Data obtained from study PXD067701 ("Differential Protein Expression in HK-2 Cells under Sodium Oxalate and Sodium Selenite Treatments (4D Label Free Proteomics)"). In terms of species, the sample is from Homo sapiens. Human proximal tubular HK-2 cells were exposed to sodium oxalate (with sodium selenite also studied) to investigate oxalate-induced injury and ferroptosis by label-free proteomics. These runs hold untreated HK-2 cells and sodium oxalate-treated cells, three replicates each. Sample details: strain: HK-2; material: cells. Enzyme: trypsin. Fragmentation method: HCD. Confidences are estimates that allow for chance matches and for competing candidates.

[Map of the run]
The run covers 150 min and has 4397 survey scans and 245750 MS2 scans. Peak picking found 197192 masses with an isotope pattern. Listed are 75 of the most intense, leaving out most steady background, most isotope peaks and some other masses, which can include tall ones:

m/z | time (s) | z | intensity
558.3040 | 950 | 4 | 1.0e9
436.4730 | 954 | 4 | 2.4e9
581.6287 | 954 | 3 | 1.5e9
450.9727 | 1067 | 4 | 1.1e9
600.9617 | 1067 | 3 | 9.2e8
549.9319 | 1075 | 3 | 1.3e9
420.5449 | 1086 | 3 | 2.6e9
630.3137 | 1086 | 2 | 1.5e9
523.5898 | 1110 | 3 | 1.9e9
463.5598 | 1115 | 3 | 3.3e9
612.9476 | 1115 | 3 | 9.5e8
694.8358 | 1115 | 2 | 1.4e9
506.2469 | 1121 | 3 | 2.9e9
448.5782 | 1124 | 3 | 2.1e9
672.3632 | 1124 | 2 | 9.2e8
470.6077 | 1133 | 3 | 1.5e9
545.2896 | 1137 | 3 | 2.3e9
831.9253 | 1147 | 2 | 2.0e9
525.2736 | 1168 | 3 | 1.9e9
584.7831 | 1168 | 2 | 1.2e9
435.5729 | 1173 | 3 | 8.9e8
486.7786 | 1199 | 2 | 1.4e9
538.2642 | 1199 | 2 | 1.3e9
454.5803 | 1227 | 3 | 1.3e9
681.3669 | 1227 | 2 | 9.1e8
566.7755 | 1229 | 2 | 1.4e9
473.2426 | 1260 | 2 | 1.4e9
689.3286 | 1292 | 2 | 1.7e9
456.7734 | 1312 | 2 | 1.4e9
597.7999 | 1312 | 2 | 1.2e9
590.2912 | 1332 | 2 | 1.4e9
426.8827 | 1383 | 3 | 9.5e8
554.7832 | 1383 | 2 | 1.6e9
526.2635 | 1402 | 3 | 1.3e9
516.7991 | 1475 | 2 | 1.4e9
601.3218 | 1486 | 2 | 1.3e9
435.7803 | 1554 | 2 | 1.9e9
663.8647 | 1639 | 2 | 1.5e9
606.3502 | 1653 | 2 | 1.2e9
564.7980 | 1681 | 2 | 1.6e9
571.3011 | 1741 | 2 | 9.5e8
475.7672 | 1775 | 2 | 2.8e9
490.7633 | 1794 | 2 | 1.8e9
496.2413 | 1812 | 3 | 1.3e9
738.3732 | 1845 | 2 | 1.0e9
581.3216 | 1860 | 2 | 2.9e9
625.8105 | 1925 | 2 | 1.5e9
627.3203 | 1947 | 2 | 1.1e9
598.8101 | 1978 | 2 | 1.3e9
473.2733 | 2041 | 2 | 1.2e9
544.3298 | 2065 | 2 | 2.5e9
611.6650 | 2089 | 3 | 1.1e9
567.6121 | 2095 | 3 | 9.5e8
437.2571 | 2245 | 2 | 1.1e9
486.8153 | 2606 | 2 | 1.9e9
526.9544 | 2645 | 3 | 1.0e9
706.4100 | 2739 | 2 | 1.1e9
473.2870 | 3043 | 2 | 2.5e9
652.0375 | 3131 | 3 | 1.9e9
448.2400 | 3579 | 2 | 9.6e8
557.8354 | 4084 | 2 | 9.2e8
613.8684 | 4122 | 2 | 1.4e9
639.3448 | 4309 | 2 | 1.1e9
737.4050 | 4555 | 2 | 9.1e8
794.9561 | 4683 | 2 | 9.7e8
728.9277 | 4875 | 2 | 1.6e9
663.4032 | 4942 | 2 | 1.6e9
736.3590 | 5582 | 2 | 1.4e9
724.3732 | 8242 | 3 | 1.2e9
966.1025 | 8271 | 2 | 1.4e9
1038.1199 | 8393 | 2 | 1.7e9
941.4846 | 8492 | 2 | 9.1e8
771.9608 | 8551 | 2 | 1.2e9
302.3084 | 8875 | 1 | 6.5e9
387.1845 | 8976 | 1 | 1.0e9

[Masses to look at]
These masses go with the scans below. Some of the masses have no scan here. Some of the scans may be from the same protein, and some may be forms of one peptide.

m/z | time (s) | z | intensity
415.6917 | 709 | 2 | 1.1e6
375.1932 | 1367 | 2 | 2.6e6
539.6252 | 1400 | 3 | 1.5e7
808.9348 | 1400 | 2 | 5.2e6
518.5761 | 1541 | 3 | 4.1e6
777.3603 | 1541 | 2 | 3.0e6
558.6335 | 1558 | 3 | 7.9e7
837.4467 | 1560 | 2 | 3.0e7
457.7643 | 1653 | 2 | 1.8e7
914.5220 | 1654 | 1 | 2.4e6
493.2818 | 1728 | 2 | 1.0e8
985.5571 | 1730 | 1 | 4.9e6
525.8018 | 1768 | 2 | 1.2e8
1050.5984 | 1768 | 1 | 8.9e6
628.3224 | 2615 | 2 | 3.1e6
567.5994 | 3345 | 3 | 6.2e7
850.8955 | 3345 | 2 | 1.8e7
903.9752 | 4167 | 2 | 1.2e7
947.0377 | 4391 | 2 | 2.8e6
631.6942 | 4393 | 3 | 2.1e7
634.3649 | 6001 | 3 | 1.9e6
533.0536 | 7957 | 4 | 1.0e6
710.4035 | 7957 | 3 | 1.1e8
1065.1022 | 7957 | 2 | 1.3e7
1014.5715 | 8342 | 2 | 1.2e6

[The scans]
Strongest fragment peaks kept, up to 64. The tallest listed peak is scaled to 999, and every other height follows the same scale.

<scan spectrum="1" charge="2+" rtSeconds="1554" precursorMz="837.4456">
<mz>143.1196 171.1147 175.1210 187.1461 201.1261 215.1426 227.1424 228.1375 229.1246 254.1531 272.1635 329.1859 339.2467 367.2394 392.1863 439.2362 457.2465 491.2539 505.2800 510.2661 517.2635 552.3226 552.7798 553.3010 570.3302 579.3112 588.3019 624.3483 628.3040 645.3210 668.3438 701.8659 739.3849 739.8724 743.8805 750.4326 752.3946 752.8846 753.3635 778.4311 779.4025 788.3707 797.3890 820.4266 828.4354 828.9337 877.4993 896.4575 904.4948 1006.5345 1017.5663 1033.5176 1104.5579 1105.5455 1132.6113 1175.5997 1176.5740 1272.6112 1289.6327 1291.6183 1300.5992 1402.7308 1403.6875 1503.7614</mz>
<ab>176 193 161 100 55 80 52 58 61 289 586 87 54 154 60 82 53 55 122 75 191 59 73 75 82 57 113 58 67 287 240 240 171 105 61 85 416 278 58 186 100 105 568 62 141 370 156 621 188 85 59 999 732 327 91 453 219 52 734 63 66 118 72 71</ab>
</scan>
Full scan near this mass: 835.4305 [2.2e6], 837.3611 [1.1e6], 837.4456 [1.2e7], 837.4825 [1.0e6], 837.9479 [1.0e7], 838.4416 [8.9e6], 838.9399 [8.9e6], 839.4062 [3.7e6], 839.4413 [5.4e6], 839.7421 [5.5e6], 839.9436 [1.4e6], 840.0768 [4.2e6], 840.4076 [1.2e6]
Best candidate: GITINAAHVEYSTAAR (very strong)
Identified fragments: a2 143.1196 | b2 171.1147 | y1 175.1210 | internal-IT-CO 187.1461 | internal-IT 215.1426 | internal-IN 228.1375 | b3-H2O 254.1531 | b3 272.1635 | internal-TIN 329.1859 | b4-H2O 367.2394 | internal-VEY 392.1863 | y5 505.2800 | y9²⁺ 517.2635 | b6-H2O 552.3226 | y10²⁺ 552.7798 | b6-NH3 553.3010 | b6 570.3302 | y11²⁺ 588.3019 | b7-NH3 624.3483 | y12²⁺ 645.3210 | y6 668.3438 | y13²⁺ 701.8659 | y14-NH3²⁺ 743.8805 | a8 750.4326 | y14²⁺ 752.3946 | b8 778.4311 | y7 797.3890 | precursor-H2O²⁺ 828.4354 | precursor-NH3²⁺ 828.9337 | b9 877.4993 | y8 896.4575 | b10 1006.5345 | y9 1033.5176 | y10 1104.5579 | y11 1175.5997 | y12-NH3 1272.6112 | y12 1289.6327 | y13 1402.7308 | y14 1503.7614

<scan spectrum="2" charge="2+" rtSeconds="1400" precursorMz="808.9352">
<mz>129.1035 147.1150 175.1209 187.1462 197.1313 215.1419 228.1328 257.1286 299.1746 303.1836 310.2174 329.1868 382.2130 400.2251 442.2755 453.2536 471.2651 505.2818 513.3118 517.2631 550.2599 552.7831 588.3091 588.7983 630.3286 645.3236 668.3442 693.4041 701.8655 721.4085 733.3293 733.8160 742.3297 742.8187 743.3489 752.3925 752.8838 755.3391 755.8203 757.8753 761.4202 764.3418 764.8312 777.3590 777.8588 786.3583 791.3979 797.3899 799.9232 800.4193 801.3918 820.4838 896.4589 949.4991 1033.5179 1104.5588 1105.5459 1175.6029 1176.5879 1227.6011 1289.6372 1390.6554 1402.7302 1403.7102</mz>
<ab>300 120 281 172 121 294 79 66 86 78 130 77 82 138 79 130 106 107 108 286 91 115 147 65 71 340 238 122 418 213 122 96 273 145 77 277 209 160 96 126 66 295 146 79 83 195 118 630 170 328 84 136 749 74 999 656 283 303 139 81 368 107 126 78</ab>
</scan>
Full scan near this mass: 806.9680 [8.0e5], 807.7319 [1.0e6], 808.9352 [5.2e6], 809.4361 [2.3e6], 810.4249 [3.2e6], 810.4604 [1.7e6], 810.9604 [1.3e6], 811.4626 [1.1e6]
Compared with scan 1, this peptide measures about 57.02 Da lighter. Recurring here: scan 1's y10²⁺, y11, y11²⁺, y12, y12²⁺, y13, y13²⁺ and y14²⁺. Shifted by that mass: that scan's b3 to 215.1419 (b2 here), b6 to 513.3118 (b5 here), b8 to 721.4085 (b7 here), b9 to 820.4838 (b8 here).
Best candidate: ITINAAHVEYSTAAR (very strong)
Identified fragments: y1 175.1209 | a2 187.1462 | b2-H2O 197.1313 | b2 215.1419 | internal-NAA 257.1286 | internal-INA 299.1746 | b3-H2O 310.2174 | internal-TIN 329.1868 | internal-TINA 400.2251 | b4 442.2755 | y5 505.2818 | b5 513.3118 | y9²⁺ 517.2631 | y10²⁺ 552.7831 | y11²⁺ 588.3091 | y12²⁺ 645.3236 | y6 668.3442 | y13²⁺ 701.8655 | b7 721.4085 | y14²⁺ 752.3925 | y7 797.3899 | precursor-H2O²⁺ 799.9232 | precursor-NH3²⁺ 800.4193 | b8 820.4838 | y8 896.4589 | y9 1033.5179 | y10 1104.5588 | y11 1175.6029 | y12 1289.6372 | y13 1402.7302

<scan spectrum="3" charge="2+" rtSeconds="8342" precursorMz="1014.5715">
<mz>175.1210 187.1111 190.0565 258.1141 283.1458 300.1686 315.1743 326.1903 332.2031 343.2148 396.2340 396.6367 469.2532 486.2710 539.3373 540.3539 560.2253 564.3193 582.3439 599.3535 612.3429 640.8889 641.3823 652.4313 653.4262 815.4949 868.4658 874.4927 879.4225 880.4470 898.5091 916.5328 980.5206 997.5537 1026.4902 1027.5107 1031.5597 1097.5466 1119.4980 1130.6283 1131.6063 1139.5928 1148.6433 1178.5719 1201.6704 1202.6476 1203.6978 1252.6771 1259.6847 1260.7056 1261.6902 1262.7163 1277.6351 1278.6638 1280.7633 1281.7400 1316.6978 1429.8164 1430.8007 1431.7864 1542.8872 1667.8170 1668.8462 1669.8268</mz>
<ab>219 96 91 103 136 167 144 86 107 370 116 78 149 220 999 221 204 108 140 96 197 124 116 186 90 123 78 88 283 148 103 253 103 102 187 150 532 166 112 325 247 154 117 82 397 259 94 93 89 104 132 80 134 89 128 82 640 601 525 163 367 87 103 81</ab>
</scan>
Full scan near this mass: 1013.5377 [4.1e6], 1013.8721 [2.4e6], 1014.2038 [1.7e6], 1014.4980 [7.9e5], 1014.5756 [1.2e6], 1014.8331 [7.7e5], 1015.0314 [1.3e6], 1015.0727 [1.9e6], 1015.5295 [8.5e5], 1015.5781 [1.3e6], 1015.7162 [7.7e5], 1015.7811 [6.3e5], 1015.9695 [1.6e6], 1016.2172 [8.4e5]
Best candidate: SVQK[Carbamyl]LLDAVDTYIPVPAR (strong)
Identified fragments: y1 175.1210 | b2 187.1111 | b3 315.1743 | y3-NH3 326.1903 | y3 343.2148 | b4-NH3 469.2532 | b4 486.2710 | y5 539.3373 | b5 599.3535 | y6 652.4313 | y7 815.4949 | b8 898.5091 | y8 916.5328 | y9 1031.5597 | y10 1130.6283 | y11 1201.6704 | y12 1316.6978 | y14 1542.8872

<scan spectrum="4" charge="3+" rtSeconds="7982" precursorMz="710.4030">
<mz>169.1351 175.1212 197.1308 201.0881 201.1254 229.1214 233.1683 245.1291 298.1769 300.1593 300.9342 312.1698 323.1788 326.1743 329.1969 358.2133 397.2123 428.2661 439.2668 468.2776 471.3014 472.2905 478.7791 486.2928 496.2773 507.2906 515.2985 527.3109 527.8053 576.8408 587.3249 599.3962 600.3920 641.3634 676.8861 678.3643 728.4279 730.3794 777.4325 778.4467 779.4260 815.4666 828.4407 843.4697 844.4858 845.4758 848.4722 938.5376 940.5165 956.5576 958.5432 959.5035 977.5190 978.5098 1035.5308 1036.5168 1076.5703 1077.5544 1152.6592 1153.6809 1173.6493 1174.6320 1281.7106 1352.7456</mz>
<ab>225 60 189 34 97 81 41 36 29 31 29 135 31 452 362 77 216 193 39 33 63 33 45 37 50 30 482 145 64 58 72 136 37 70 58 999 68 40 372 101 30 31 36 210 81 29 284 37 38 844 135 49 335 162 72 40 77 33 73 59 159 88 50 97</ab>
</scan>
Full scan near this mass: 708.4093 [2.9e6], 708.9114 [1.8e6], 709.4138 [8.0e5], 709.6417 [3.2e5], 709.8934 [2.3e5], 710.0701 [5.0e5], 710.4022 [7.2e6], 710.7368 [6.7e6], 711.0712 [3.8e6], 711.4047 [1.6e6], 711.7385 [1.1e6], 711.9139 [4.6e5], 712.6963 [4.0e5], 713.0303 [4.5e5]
Best candidate: DLEKPFLLPVEAVYSVPGR (very strong)
Identified fragments: internal-PV-CO 169.1351 | y1 175.1212 | internal-PV 197.1308 | internal-EA 201.0881 | a2 201.1254 | b2 229.1214 | internal-PF 245.1291 | internal-VEA 300.1593 | y3-NH3 312.1698 | internal-PVE 326.1743 | y3 329.1969 | internal-PFL 358.2133 | internal-PVEA 397.2123 | y4 428.2661 | internal-PFLL 471.3014 | b8²⁺ 478.7791 | y5 515.2985 | b9²⁺ 527.3109 | b10²⁺ 576.8408 | y11²⁺ 587.3249 | b11²⁺ 641.3634 | b12²⁺ 676.8861 | y6 678.3643 | b6 730.3794 | y7 777.4325 | b7 843.4697 | y8 848.4722 | b8-H2O 938.5376 | b17-H2O²⁺ 940.5165 | b8 956.5576 | y9-H2O 959.5035 | y9 977.5190 | y10 1076.5703 | b10 1152.6592 | y11 1173.6493 | b11 1281.7106 | b12 1352.7456

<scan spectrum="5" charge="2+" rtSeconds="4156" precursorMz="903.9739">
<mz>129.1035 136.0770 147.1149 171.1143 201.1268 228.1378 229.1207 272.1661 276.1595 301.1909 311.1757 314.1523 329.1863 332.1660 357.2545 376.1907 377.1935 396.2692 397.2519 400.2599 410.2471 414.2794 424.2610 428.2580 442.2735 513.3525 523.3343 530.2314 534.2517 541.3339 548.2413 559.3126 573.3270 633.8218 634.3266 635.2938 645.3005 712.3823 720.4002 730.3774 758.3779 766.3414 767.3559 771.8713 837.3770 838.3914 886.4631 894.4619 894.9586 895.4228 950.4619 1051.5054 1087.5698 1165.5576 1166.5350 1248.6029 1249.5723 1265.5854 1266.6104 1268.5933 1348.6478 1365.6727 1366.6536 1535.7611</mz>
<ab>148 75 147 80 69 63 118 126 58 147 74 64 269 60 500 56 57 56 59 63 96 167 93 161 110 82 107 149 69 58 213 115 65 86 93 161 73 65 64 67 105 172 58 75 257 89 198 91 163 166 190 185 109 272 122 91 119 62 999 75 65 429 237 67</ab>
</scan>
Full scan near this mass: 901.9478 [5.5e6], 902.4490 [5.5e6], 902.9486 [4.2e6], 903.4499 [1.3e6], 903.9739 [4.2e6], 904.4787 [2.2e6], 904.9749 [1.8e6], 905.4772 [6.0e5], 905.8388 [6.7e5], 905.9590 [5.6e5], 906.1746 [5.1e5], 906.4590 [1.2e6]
Best candidate: IGTGLVTNTLAMTEEEK (very strong)
Identified fragments: y1-H2O 129.1035 | y1 147.1149 | b2 171.1143 | internal-VT 201.1268 | b3 272.1661 | y2 276.1595 | a4 301.1909 | b4-H2O 311.1757 | b4 329.1863 | a5 414.2794 | b5-H2O 424.2610 | internal-LVTN 428.2580 | b5 442.2735 | b6-H2O 523.3343 | y4 534.2517 | b6 541.3339 | y5 635.2938 | y6 766.3414 | y7 837.3770 | precursor-H2O²⁺ 894.9586 | y8 950.4619 | y9 1051.5054 | y10 1165.5576 | y11-H2O 1248.6029 | y11-NH3 1249.5723 | y11 1266.6104 | y12-NH3 1348.6478 | y12 1365.6727 | y14 1535.7611

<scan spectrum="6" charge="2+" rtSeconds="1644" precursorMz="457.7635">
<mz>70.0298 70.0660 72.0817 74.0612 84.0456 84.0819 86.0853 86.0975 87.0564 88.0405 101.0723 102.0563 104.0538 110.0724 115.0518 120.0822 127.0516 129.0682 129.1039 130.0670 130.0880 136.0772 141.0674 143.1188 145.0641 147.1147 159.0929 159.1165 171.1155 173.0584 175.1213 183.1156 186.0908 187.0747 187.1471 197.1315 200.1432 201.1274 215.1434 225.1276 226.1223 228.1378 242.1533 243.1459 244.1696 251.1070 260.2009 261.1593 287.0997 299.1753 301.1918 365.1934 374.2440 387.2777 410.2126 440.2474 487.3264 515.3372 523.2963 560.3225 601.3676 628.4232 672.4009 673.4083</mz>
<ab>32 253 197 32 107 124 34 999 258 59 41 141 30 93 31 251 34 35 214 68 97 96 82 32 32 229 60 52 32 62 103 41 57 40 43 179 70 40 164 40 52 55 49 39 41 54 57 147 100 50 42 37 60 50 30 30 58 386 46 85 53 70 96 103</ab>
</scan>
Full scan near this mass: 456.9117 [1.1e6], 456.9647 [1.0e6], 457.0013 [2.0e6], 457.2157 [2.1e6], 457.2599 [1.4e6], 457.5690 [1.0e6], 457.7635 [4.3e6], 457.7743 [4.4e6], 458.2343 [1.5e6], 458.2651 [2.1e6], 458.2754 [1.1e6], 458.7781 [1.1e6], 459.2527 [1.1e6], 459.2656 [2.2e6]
Best candidate: GDNLGALVR (strong)
Identified fragments: imm(V) 72.0817 | imm(L/I) 86.0975 | imm(N) 87.0564 | imm(D) 88.0405 | a2 145.0641 | b2 173.0584 | y1 175.1213 | internal-LGA 242.1533 | b3 287.0997 | y3 387.2777 | y5 515.3372 | y6 628.4232

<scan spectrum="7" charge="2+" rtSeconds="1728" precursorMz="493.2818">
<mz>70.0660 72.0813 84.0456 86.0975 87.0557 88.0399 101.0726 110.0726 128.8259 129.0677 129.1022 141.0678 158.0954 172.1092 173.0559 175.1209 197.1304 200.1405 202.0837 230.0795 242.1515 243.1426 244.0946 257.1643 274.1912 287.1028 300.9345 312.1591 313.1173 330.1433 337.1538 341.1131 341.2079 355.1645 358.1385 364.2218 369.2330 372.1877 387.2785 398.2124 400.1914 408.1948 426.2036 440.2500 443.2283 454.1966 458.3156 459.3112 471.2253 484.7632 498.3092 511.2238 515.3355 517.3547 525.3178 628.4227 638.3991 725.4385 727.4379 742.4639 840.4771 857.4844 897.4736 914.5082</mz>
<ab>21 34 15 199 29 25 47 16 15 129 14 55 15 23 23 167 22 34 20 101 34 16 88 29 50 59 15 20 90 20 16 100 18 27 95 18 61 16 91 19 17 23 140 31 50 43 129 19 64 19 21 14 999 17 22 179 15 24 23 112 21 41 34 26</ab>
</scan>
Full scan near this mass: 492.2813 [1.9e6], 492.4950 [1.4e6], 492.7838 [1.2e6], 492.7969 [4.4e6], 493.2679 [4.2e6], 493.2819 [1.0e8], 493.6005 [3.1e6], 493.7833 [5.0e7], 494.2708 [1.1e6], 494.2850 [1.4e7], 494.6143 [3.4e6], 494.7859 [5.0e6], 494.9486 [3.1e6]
Against scan 6, this peptide measures about 71.04 Da heavier. The peaks in common include that scan's y1, y3, y5 and y6. Shifted by that mass: scan 6's b2 to 244.0946 (b3 here), b3 to 358.1385 (b4 here).
Best candidate: AGDNLGALVR (very strong)
Identified fragments: imm(V) 72.0813 | imm(L/I) 86.0975 | imm(N) 87.0557 | imm(D) 88.0399 | a2 101.0726 | b2 129.0677 | y1-NH3 158.0954 | internal-GD 173.0559 | y1 175.1209 | internal-DN-CO 202.0837 | internal-DN 230.0795 | internal-LGA 242.1515 | b3 244.0946 | y2-NH3 257.1643 | y2 274.1912 | internal-GDN 287.1028 | a4 330.1433 | b4-NH3 341.1131 | b4 358.1385 | y3 387.2785 | a5 443.2283 | b5-NH3 454.1966 | y4 458.3156 | b5 471.2253 | precursor-NH3²⁺ 484.7632 | y5-NH3 498.3092 | b6-NH3 511.2238 | y5 515.3355 | y6 628.4227 | y7-NH3 725.4385 | y7 742.4639 | y8-NH3 840.4771 | y8 857.4844 | y9-NH3 897.4736 | y9 914.5082

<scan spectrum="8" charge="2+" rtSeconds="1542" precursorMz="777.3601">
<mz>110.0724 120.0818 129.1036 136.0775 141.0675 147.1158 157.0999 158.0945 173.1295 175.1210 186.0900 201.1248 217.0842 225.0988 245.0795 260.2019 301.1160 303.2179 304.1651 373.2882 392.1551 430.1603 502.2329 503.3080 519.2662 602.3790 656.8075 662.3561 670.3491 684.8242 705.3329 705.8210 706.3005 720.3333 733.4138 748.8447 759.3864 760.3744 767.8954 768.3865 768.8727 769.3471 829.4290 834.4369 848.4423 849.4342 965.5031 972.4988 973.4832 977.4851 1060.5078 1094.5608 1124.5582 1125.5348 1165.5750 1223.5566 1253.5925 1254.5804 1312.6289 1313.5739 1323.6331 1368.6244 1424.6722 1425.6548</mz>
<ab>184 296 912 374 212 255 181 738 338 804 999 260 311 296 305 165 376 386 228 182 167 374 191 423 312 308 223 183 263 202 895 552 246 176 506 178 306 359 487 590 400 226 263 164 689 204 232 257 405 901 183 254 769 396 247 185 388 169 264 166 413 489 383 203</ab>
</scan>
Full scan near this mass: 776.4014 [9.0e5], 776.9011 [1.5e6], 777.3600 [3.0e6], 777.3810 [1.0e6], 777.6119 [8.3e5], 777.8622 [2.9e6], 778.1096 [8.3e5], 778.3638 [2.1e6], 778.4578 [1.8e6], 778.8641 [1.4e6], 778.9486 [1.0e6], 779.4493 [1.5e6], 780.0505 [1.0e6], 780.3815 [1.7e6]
Best candidate: NADEFEDMVAEKR (very strong)
Identified fragments: imm(F) 120.0818 | a2 158.0945 | y1 175.1210 | b2 186.0900 | b3 301.1160 | y2 303.2179 | b4 430.1603 | y4 503.3080 | y5 602.3790 | y11²⁺ 684.8242 | y12²⁺ 720.3333 | y6 733.4138 | y7 848.4423 | y8 977.4851 | y9 1124.5582 | y10 1253.5925 | y11 1368.6244

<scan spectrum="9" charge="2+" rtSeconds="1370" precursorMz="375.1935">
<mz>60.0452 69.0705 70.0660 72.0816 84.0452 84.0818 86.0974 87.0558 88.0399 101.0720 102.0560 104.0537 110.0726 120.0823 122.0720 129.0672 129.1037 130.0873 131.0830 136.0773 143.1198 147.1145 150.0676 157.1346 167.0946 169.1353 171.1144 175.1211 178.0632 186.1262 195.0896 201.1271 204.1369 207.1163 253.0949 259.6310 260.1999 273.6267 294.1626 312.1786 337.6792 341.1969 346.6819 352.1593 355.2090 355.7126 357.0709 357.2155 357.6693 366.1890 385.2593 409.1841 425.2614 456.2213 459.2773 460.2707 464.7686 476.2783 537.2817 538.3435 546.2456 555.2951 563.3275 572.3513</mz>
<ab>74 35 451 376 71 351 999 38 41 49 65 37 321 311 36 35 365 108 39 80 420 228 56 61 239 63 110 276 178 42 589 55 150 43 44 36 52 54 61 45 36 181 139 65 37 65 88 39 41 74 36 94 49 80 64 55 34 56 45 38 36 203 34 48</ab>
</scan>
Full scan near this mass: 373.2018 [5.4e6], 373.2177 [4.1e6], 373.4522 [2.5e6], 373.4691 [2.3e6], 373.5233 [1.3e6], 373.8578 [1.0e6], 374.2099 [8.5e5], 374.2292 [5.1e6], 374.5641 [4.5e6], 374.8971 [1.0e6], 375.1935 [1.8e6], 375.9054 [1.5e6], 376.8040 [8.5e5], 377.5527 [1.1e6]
Best candidate: GHVDHGK (very strong)
Identified fragments: imm(V) 72.0816 | imm(K-NH3) 84.0818 | imm(D) 88.0399 | imm(H) 110.0726 | y1-H2O 129.1037 | y1-NH3 130.0873 | y1 147.1145 | a2 167.0946 | y2-H2O 186.1262 | b2 195.0896 | y2 204.1369 | b5²⁺ 273.6267 | b3 294.1626 | y6-H2O²⁺ 337.6792 | y3 341.1969 | y6²⁺ 346.6819 | precursor-H2O²⁺ 366.1890 | b4 409.1841 | y4 456.2213 | y5-H2O 537.2817 | b5 546.2456 | y5 555.2951

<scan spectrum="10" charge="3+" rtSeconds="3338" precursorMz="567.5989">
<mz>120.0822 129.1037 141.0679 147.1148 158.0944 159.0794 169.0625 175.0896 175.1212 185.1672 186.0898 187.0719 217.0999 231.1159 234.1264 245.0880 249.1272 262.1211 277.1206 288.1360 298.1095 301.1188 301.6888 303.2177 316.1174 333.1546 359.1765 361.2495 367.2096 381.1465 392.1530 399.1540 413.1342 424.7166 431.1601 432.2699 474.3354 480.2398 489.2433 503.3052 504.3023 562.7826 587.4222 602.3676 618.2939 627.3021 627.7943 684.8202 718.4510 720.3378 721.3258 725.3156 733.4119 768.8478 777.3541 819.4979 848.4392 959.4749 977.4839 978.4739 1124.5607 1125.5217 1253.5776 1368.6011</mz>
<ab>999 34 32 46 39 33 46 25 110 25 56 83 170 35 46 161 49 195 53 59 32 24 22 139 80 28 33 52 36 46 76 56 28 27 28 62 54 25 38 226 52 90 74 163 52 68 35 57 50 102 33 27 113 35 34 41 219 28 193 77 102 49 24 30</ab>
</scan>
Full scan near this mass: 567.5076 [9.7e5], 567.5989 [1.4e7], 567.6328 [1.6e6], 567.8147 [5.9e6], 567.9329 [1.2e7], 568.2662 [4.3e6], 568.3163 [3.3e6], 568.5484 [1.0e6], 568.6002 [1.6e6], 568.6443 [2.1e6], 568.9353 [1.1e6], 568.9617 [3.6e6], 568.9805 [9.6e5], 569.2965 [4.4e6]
Relative to scan 8, the neutral mass is about 147.07 Da heavier. Shared peaks include that scan's y5, y6, y7, y8, y9, y10, y11²⁺ and y12²⁺. Moved by the same mass: scan 8's b2 to 333.1546 (b3 here).
Best candidate: FNADEFEDMVAEKR (very strong)
Identified fragments: imm(F) 120.0822 | y1-NH3 158.0944 | internal-AD-CO 159.0794 | y1 175.1212 | internal-NA 186.0898 | internal-AD 187.0719 | a2 234.1264 | internal-EF-CO 249.1272 | b2 262.1211 | internal-EF 277.1206 | internal-ADE-H2O 298.1095 | internal-NAD 301.1188 | y5²⁺ 301.6888 | y2 303.2177 | internal-ADE 316.1174 | b3 333.1546 | y6²⁺ 367.2096 | internal-DEF 392.1530 | y7²⁺ 424.7166 | b4-NH3 431.1601 | y3 432.2699 | y8-H2O²⁺ 480.2398 | y8²⁺ 489.2433 | y4 503.3052 | y9²⁺ 562.7826 | y5 602.3676 | y10-H2O²⁺ 618.2939 | y10²⁺ 627.3021 | y11²⁺ 684.8202 | y12²⁺ 720.3378 | y6 733.4119 | y13-NH3²⁺ 768.8478 | y13²⁺ 777.3541 | y7 848.4392 | y8-H2O 959.4749 | y8 977.4839 | y9 1124.5607 | y10 1253.5776

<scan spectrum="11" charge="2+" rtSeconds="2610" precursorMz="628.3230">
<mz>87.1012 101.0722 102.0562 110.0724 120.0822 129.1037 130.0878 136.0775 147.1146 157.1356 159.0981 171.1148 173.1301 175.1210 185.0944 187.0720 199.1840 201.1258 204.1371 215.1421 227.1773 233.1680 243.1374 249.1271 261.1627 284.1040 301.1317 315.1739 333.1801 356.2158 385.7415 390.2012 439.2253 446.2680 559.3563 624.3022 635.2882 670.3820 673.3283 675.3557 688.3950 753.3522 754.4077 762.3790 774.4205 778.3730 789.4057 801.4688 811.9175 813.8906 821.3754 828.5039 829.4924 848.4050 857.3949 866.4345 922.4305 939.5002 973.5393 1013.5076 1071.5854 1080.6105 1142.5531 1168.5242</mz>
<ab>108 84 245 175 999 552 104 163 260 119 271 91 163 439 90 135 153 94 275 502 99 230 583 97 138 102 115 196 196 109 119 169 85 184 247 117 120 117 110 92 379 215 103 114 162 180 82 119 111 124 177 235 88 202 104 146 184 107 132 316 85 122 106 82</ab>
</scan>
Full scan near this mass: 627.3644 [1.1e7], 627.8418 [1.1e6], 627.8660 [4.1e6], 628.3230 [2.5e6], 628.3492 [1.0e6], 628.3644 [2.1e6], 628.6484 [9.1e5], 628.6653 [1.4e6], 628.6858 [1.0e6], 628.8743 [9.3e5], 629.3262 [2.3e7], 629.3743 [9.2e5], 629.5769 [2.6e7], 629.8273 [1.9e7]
Best candidate: IEFLENAYEK (very strong)
Identified fragments: imm(E) 102.0562 | imm(F) 120.0822 | y1-H2O 129.1037 | y1-NH3 130.0878 | imm(Y) 136.0775 | y1 147.1146 | a2 215.1421 | b2 243.1374 | y3 439.2253 | y5 624.3022 | y6 753.3522 | y7 866.4345 | y8 1013.5076 | y9 1142.5531

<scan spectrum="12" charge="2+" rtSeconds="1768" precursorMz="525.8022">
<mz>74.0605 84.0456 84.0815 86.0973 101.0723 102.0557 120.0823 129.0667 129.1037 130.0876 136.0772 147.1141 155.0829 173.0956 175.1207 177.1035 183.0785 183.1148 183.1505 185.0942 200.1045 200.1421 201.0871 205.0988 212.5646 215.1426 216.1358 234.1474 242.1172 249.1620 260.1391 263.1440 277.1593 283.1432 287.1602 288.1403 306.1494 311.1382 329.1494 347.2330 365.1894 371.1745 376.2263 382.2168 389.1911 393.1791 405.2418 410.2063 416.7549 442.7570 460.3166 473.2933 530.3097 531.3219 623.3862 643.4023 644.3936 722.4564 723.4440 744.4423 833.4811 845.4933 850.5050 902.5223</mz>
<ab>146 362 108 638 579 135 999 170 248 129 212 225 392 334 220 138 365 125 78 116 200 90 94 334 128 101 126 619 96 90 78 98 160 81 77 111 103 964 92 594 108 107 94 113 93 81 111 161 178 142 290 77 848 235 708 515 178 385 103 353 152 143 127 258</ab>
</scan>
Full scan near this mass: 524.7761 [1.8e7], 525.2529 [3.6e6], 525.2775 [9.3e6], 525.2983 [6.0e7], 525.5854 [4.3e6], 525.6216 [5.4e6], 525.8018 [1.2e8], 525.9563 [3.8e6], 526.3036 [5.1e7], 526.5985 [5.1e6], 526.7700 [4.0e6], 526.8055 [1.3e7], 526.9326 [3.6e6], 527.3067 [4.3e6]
Best candidate: EAQVYILSK (very strong)
Identified fragments: imm(E-H2O) 84.0456 | imm(K-NH3) 84.0815 | imm(L/I) 86.0973 | imm(Q) 101.0723 | a1 102.0557 | y1-H2O 129.1037 | y1-NH3 130.0876 | imm(Y) 136.0772 | y1 147.1141 | a2 173.0956 | b2-H2O 183.0785 | b2 201.0871 | y2-H2O 216.1358 | y2 234.1474 | b3-H2O 311.1382 | b3 329.1494 | y3 347.2330 | internal-VYI 376.2263 | b4-H2O 410.2063 | y7-H2O²⁺ 416.7549 | y4 460.3166 | y5 623.3862 | y6 722.4564 | y7-NH3 833.4811 | y7 850.5050

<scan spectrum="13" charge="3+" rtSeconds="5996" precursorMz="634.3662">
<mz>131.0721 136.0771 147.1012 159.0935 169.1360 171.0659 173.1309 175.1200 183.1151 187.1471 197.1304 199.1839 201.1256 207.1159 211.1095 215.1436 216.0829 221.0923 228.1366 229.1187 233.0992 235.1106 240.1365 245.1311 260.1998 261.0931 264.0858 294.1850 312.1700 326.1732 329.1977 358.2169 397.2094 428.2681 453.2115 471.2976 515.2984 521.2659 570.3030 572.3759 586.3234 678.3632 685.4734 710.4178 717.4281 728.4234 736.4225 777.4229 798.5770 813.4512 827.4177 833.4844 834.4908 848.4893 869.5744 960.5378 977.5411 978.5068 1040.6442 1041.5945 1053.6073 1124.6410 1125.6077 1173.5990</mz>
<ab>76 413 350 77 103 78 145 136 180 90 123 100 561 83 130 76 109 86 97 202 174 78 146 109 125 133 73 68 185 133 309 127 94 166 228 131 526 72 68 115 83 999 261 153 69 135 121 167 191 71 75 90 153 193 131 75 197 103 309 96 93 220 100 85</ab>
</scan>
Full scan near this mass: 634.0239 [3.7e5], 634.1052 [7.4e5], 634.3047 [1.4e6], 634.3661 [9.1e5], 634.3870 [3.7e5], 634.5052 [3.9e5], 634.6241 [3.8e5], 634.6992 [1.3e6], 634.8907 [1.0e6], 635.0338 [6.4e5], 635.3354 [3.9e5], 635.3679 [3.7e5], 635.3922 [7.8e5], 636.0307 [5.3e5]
Compared with scan 4, this peptide measures about 228.11 Da lighter. Recurring here: scan 4's y1, y3, y4, y5, y6 and y7. Shifted by that mass: that scan's b11 to 1053.6073 (b9 here), b12 to 1124.6410 (b10 here).
Best candidate: EKPFLLPVEAVYSVPGR (very strong)
Identified fragments: imm(Y) 136.0771 | y1 175.1200 | b2-H2O 240.1365 | y3-NH3 312.1700 | internal-PVE 326.1732 | y3 329.1977 | internal-PFL 358.2169 | internal-PVEA 397.2094 | y4 428.2681 | internal-PFLL 471.2976 | y5 515.2984 | y6 678.3632 | b6-H2O 710.4178 | b6 728.4234 | y7 777.4229 | y15-H2O²⁺ 813.4512 | b9 1053.6073 | b10 1124.6410

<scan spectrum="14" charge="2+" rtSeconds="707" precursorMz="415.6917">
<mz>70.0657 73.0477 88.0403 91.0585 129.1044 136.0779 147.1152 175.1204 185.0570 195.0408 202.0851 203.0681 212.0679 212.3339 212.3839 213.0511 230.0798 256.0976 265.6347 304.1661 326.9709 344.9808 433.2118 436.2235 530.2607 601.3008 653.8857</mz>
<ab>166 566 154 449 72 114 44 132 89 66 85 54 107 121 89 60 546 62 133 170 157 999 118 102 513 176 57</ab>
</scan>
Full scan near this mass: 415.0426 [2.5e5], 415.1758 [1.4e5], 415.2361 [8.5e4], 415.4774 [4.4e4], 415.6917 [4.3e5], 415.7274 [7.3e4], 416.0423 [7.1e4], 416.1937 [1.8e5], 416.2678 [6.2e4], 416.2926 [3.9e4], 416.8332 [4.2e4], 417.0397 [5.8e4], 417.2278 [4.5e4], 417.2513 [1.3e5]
Best candidate: DNAPEER (very strong)
Identified fragments: imm(P) 70.0657 | a1 88.0403 | y1 175.1204 | a2 202.0851 | b2-H2O 212.0679 | b2-NH3 213.0511 | b2 230.0798 | y4²⁺ 265.6347 | y2 304.1661 | y3 433.2118 | y4 530.2607 | y5 601.3008

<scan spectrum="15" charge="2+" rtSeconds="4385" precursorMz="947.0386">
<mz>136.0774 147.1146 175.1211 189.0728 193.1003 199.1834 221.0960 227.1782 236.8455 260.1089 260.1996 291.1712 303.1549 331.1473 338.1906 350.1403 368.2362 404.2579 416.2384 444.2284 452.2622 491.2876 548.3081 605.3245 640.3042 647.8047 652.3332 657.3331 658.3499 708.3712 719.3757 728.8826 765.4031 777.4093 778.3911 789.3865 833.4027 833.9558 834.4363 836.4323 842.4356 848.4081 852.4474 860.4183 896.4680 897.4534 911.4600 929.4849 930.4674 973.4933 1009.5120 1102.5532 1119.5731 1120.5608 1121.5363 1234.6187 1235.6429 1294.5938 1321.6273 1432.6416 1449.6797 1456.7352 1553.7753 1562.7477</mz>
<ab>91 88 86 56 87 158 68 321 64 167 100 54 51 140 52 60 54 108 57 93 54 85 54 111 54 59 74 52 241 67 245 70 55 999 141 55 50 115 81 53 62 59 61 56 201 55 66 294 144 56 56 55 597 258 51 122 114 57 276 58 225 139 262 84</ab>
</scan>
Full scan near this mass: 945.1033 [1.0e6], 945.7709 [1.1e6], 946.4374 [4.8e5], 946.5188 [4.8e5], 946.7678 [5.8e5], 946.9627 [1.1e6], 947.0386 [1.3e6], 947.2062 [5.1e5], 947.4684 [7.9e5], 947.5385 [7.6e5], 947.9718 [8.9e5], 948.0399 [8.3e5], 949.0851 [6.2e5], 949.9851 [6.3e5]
Best candidate: IILPPEKELAMPGEDLK (very strong)
Identified fragments: y1 147.1146 | a2 199.1834 | b2 227.1782 | y2 260.1996 | b8-NH3²⁺ 452.2622 | y6 658.3499 | y13²⁺ 728.8826 | y14²⁺ 777.4093 | y7 789.3865 | y15²⁺ 833.9558 | y8 860.4183 | y9 973.4933 | y10 1102.5532 | y13 1456.7352 | y14 1553.7753

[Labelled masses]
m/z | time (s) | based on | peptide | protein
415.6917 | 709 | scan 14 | DNAPEER | TUFM
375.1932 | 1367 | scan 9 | GHVDHGK | TUFM (or a close relative)
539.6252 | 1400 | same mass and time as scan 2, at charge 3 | ITINAAHVEYSTAAR | TUFM
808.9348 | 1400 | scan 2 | ITINAAHVEYSTAAR | TUFM
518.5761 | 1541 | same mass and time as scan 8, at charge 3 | NADEFEDMVAEKR | RPL10
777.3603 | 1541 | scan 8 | NADEFEDMVAEKR | RPL10
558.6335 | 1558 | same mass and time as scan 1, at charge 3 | GITINAAHVEYSTAAR | TUFM
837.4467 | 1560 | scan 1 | GITINAAHVEYSTAAR | TUFM
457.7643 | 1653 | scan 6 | GDNLGALVR | TUFM
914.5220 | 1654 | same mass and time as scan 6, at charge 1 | GDNLGALVR | TUFM
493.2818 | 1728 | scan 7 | AGDNLGALVR | TUFM
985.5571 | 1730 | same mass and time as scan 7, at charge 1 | AGDNLGALVR | TUFM
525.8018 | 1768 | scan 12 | EAQVYILSK | TUFM
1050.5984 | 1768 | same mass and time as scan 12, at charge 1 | EAQVYILSK | TUFM
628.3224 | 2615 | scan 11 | IEFLENAYEK | CYP51A1
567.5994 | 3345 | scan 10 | FNADEFEDMVAEKR | RPL10
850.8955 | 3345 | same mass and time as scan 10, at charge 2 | FNADEFEDMVAEKR | RPL10
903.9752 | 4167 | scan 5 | IGTGLVTNTLAMTEEEK | TUFM
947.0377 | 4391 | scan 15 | IILPPEKELAMPGEDLK | TUFM
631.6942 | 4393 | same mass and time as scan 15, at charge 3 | IILPPEKELAMPGEDLK | TUFM
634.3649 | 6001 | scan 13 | EKPFLLPVEAVYSVPGR | TUFM
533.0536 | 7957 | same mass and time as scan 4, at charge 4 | DLEKPFLLPVEAVYSVPGR | TUFM
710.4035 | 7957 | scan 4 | DLEKPFLLPVEAVYSVPGR | TUFM
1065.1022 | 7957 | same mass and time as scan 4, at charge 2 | DLEKPFLLPVEAVYSVPGR | TUFM
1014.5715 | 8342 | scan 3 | SVQK[Carbamyl]LLDAVDTYIPVPAR | TUFM

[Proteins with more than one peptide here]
- Scans 1, 2, 3, 4, 5, 6, 7, 9, 12, 13, 14 and 15: 12 peptides of Elongation factor Tu, mitochondrial (TUFM, P49411). These scans cover residues 67-73, 99-105, 108-123, 238-274, 321-330, 356-364, 392-408 and 434-450 of its 455 residues. 1 of the peptides could also come from a close relative.
- Scans 8 and 10: 2 peptides of Large ribosomal subunit protein uL16 (RPL10, P27635). These scans cover residues 176-189 of its 214 residues.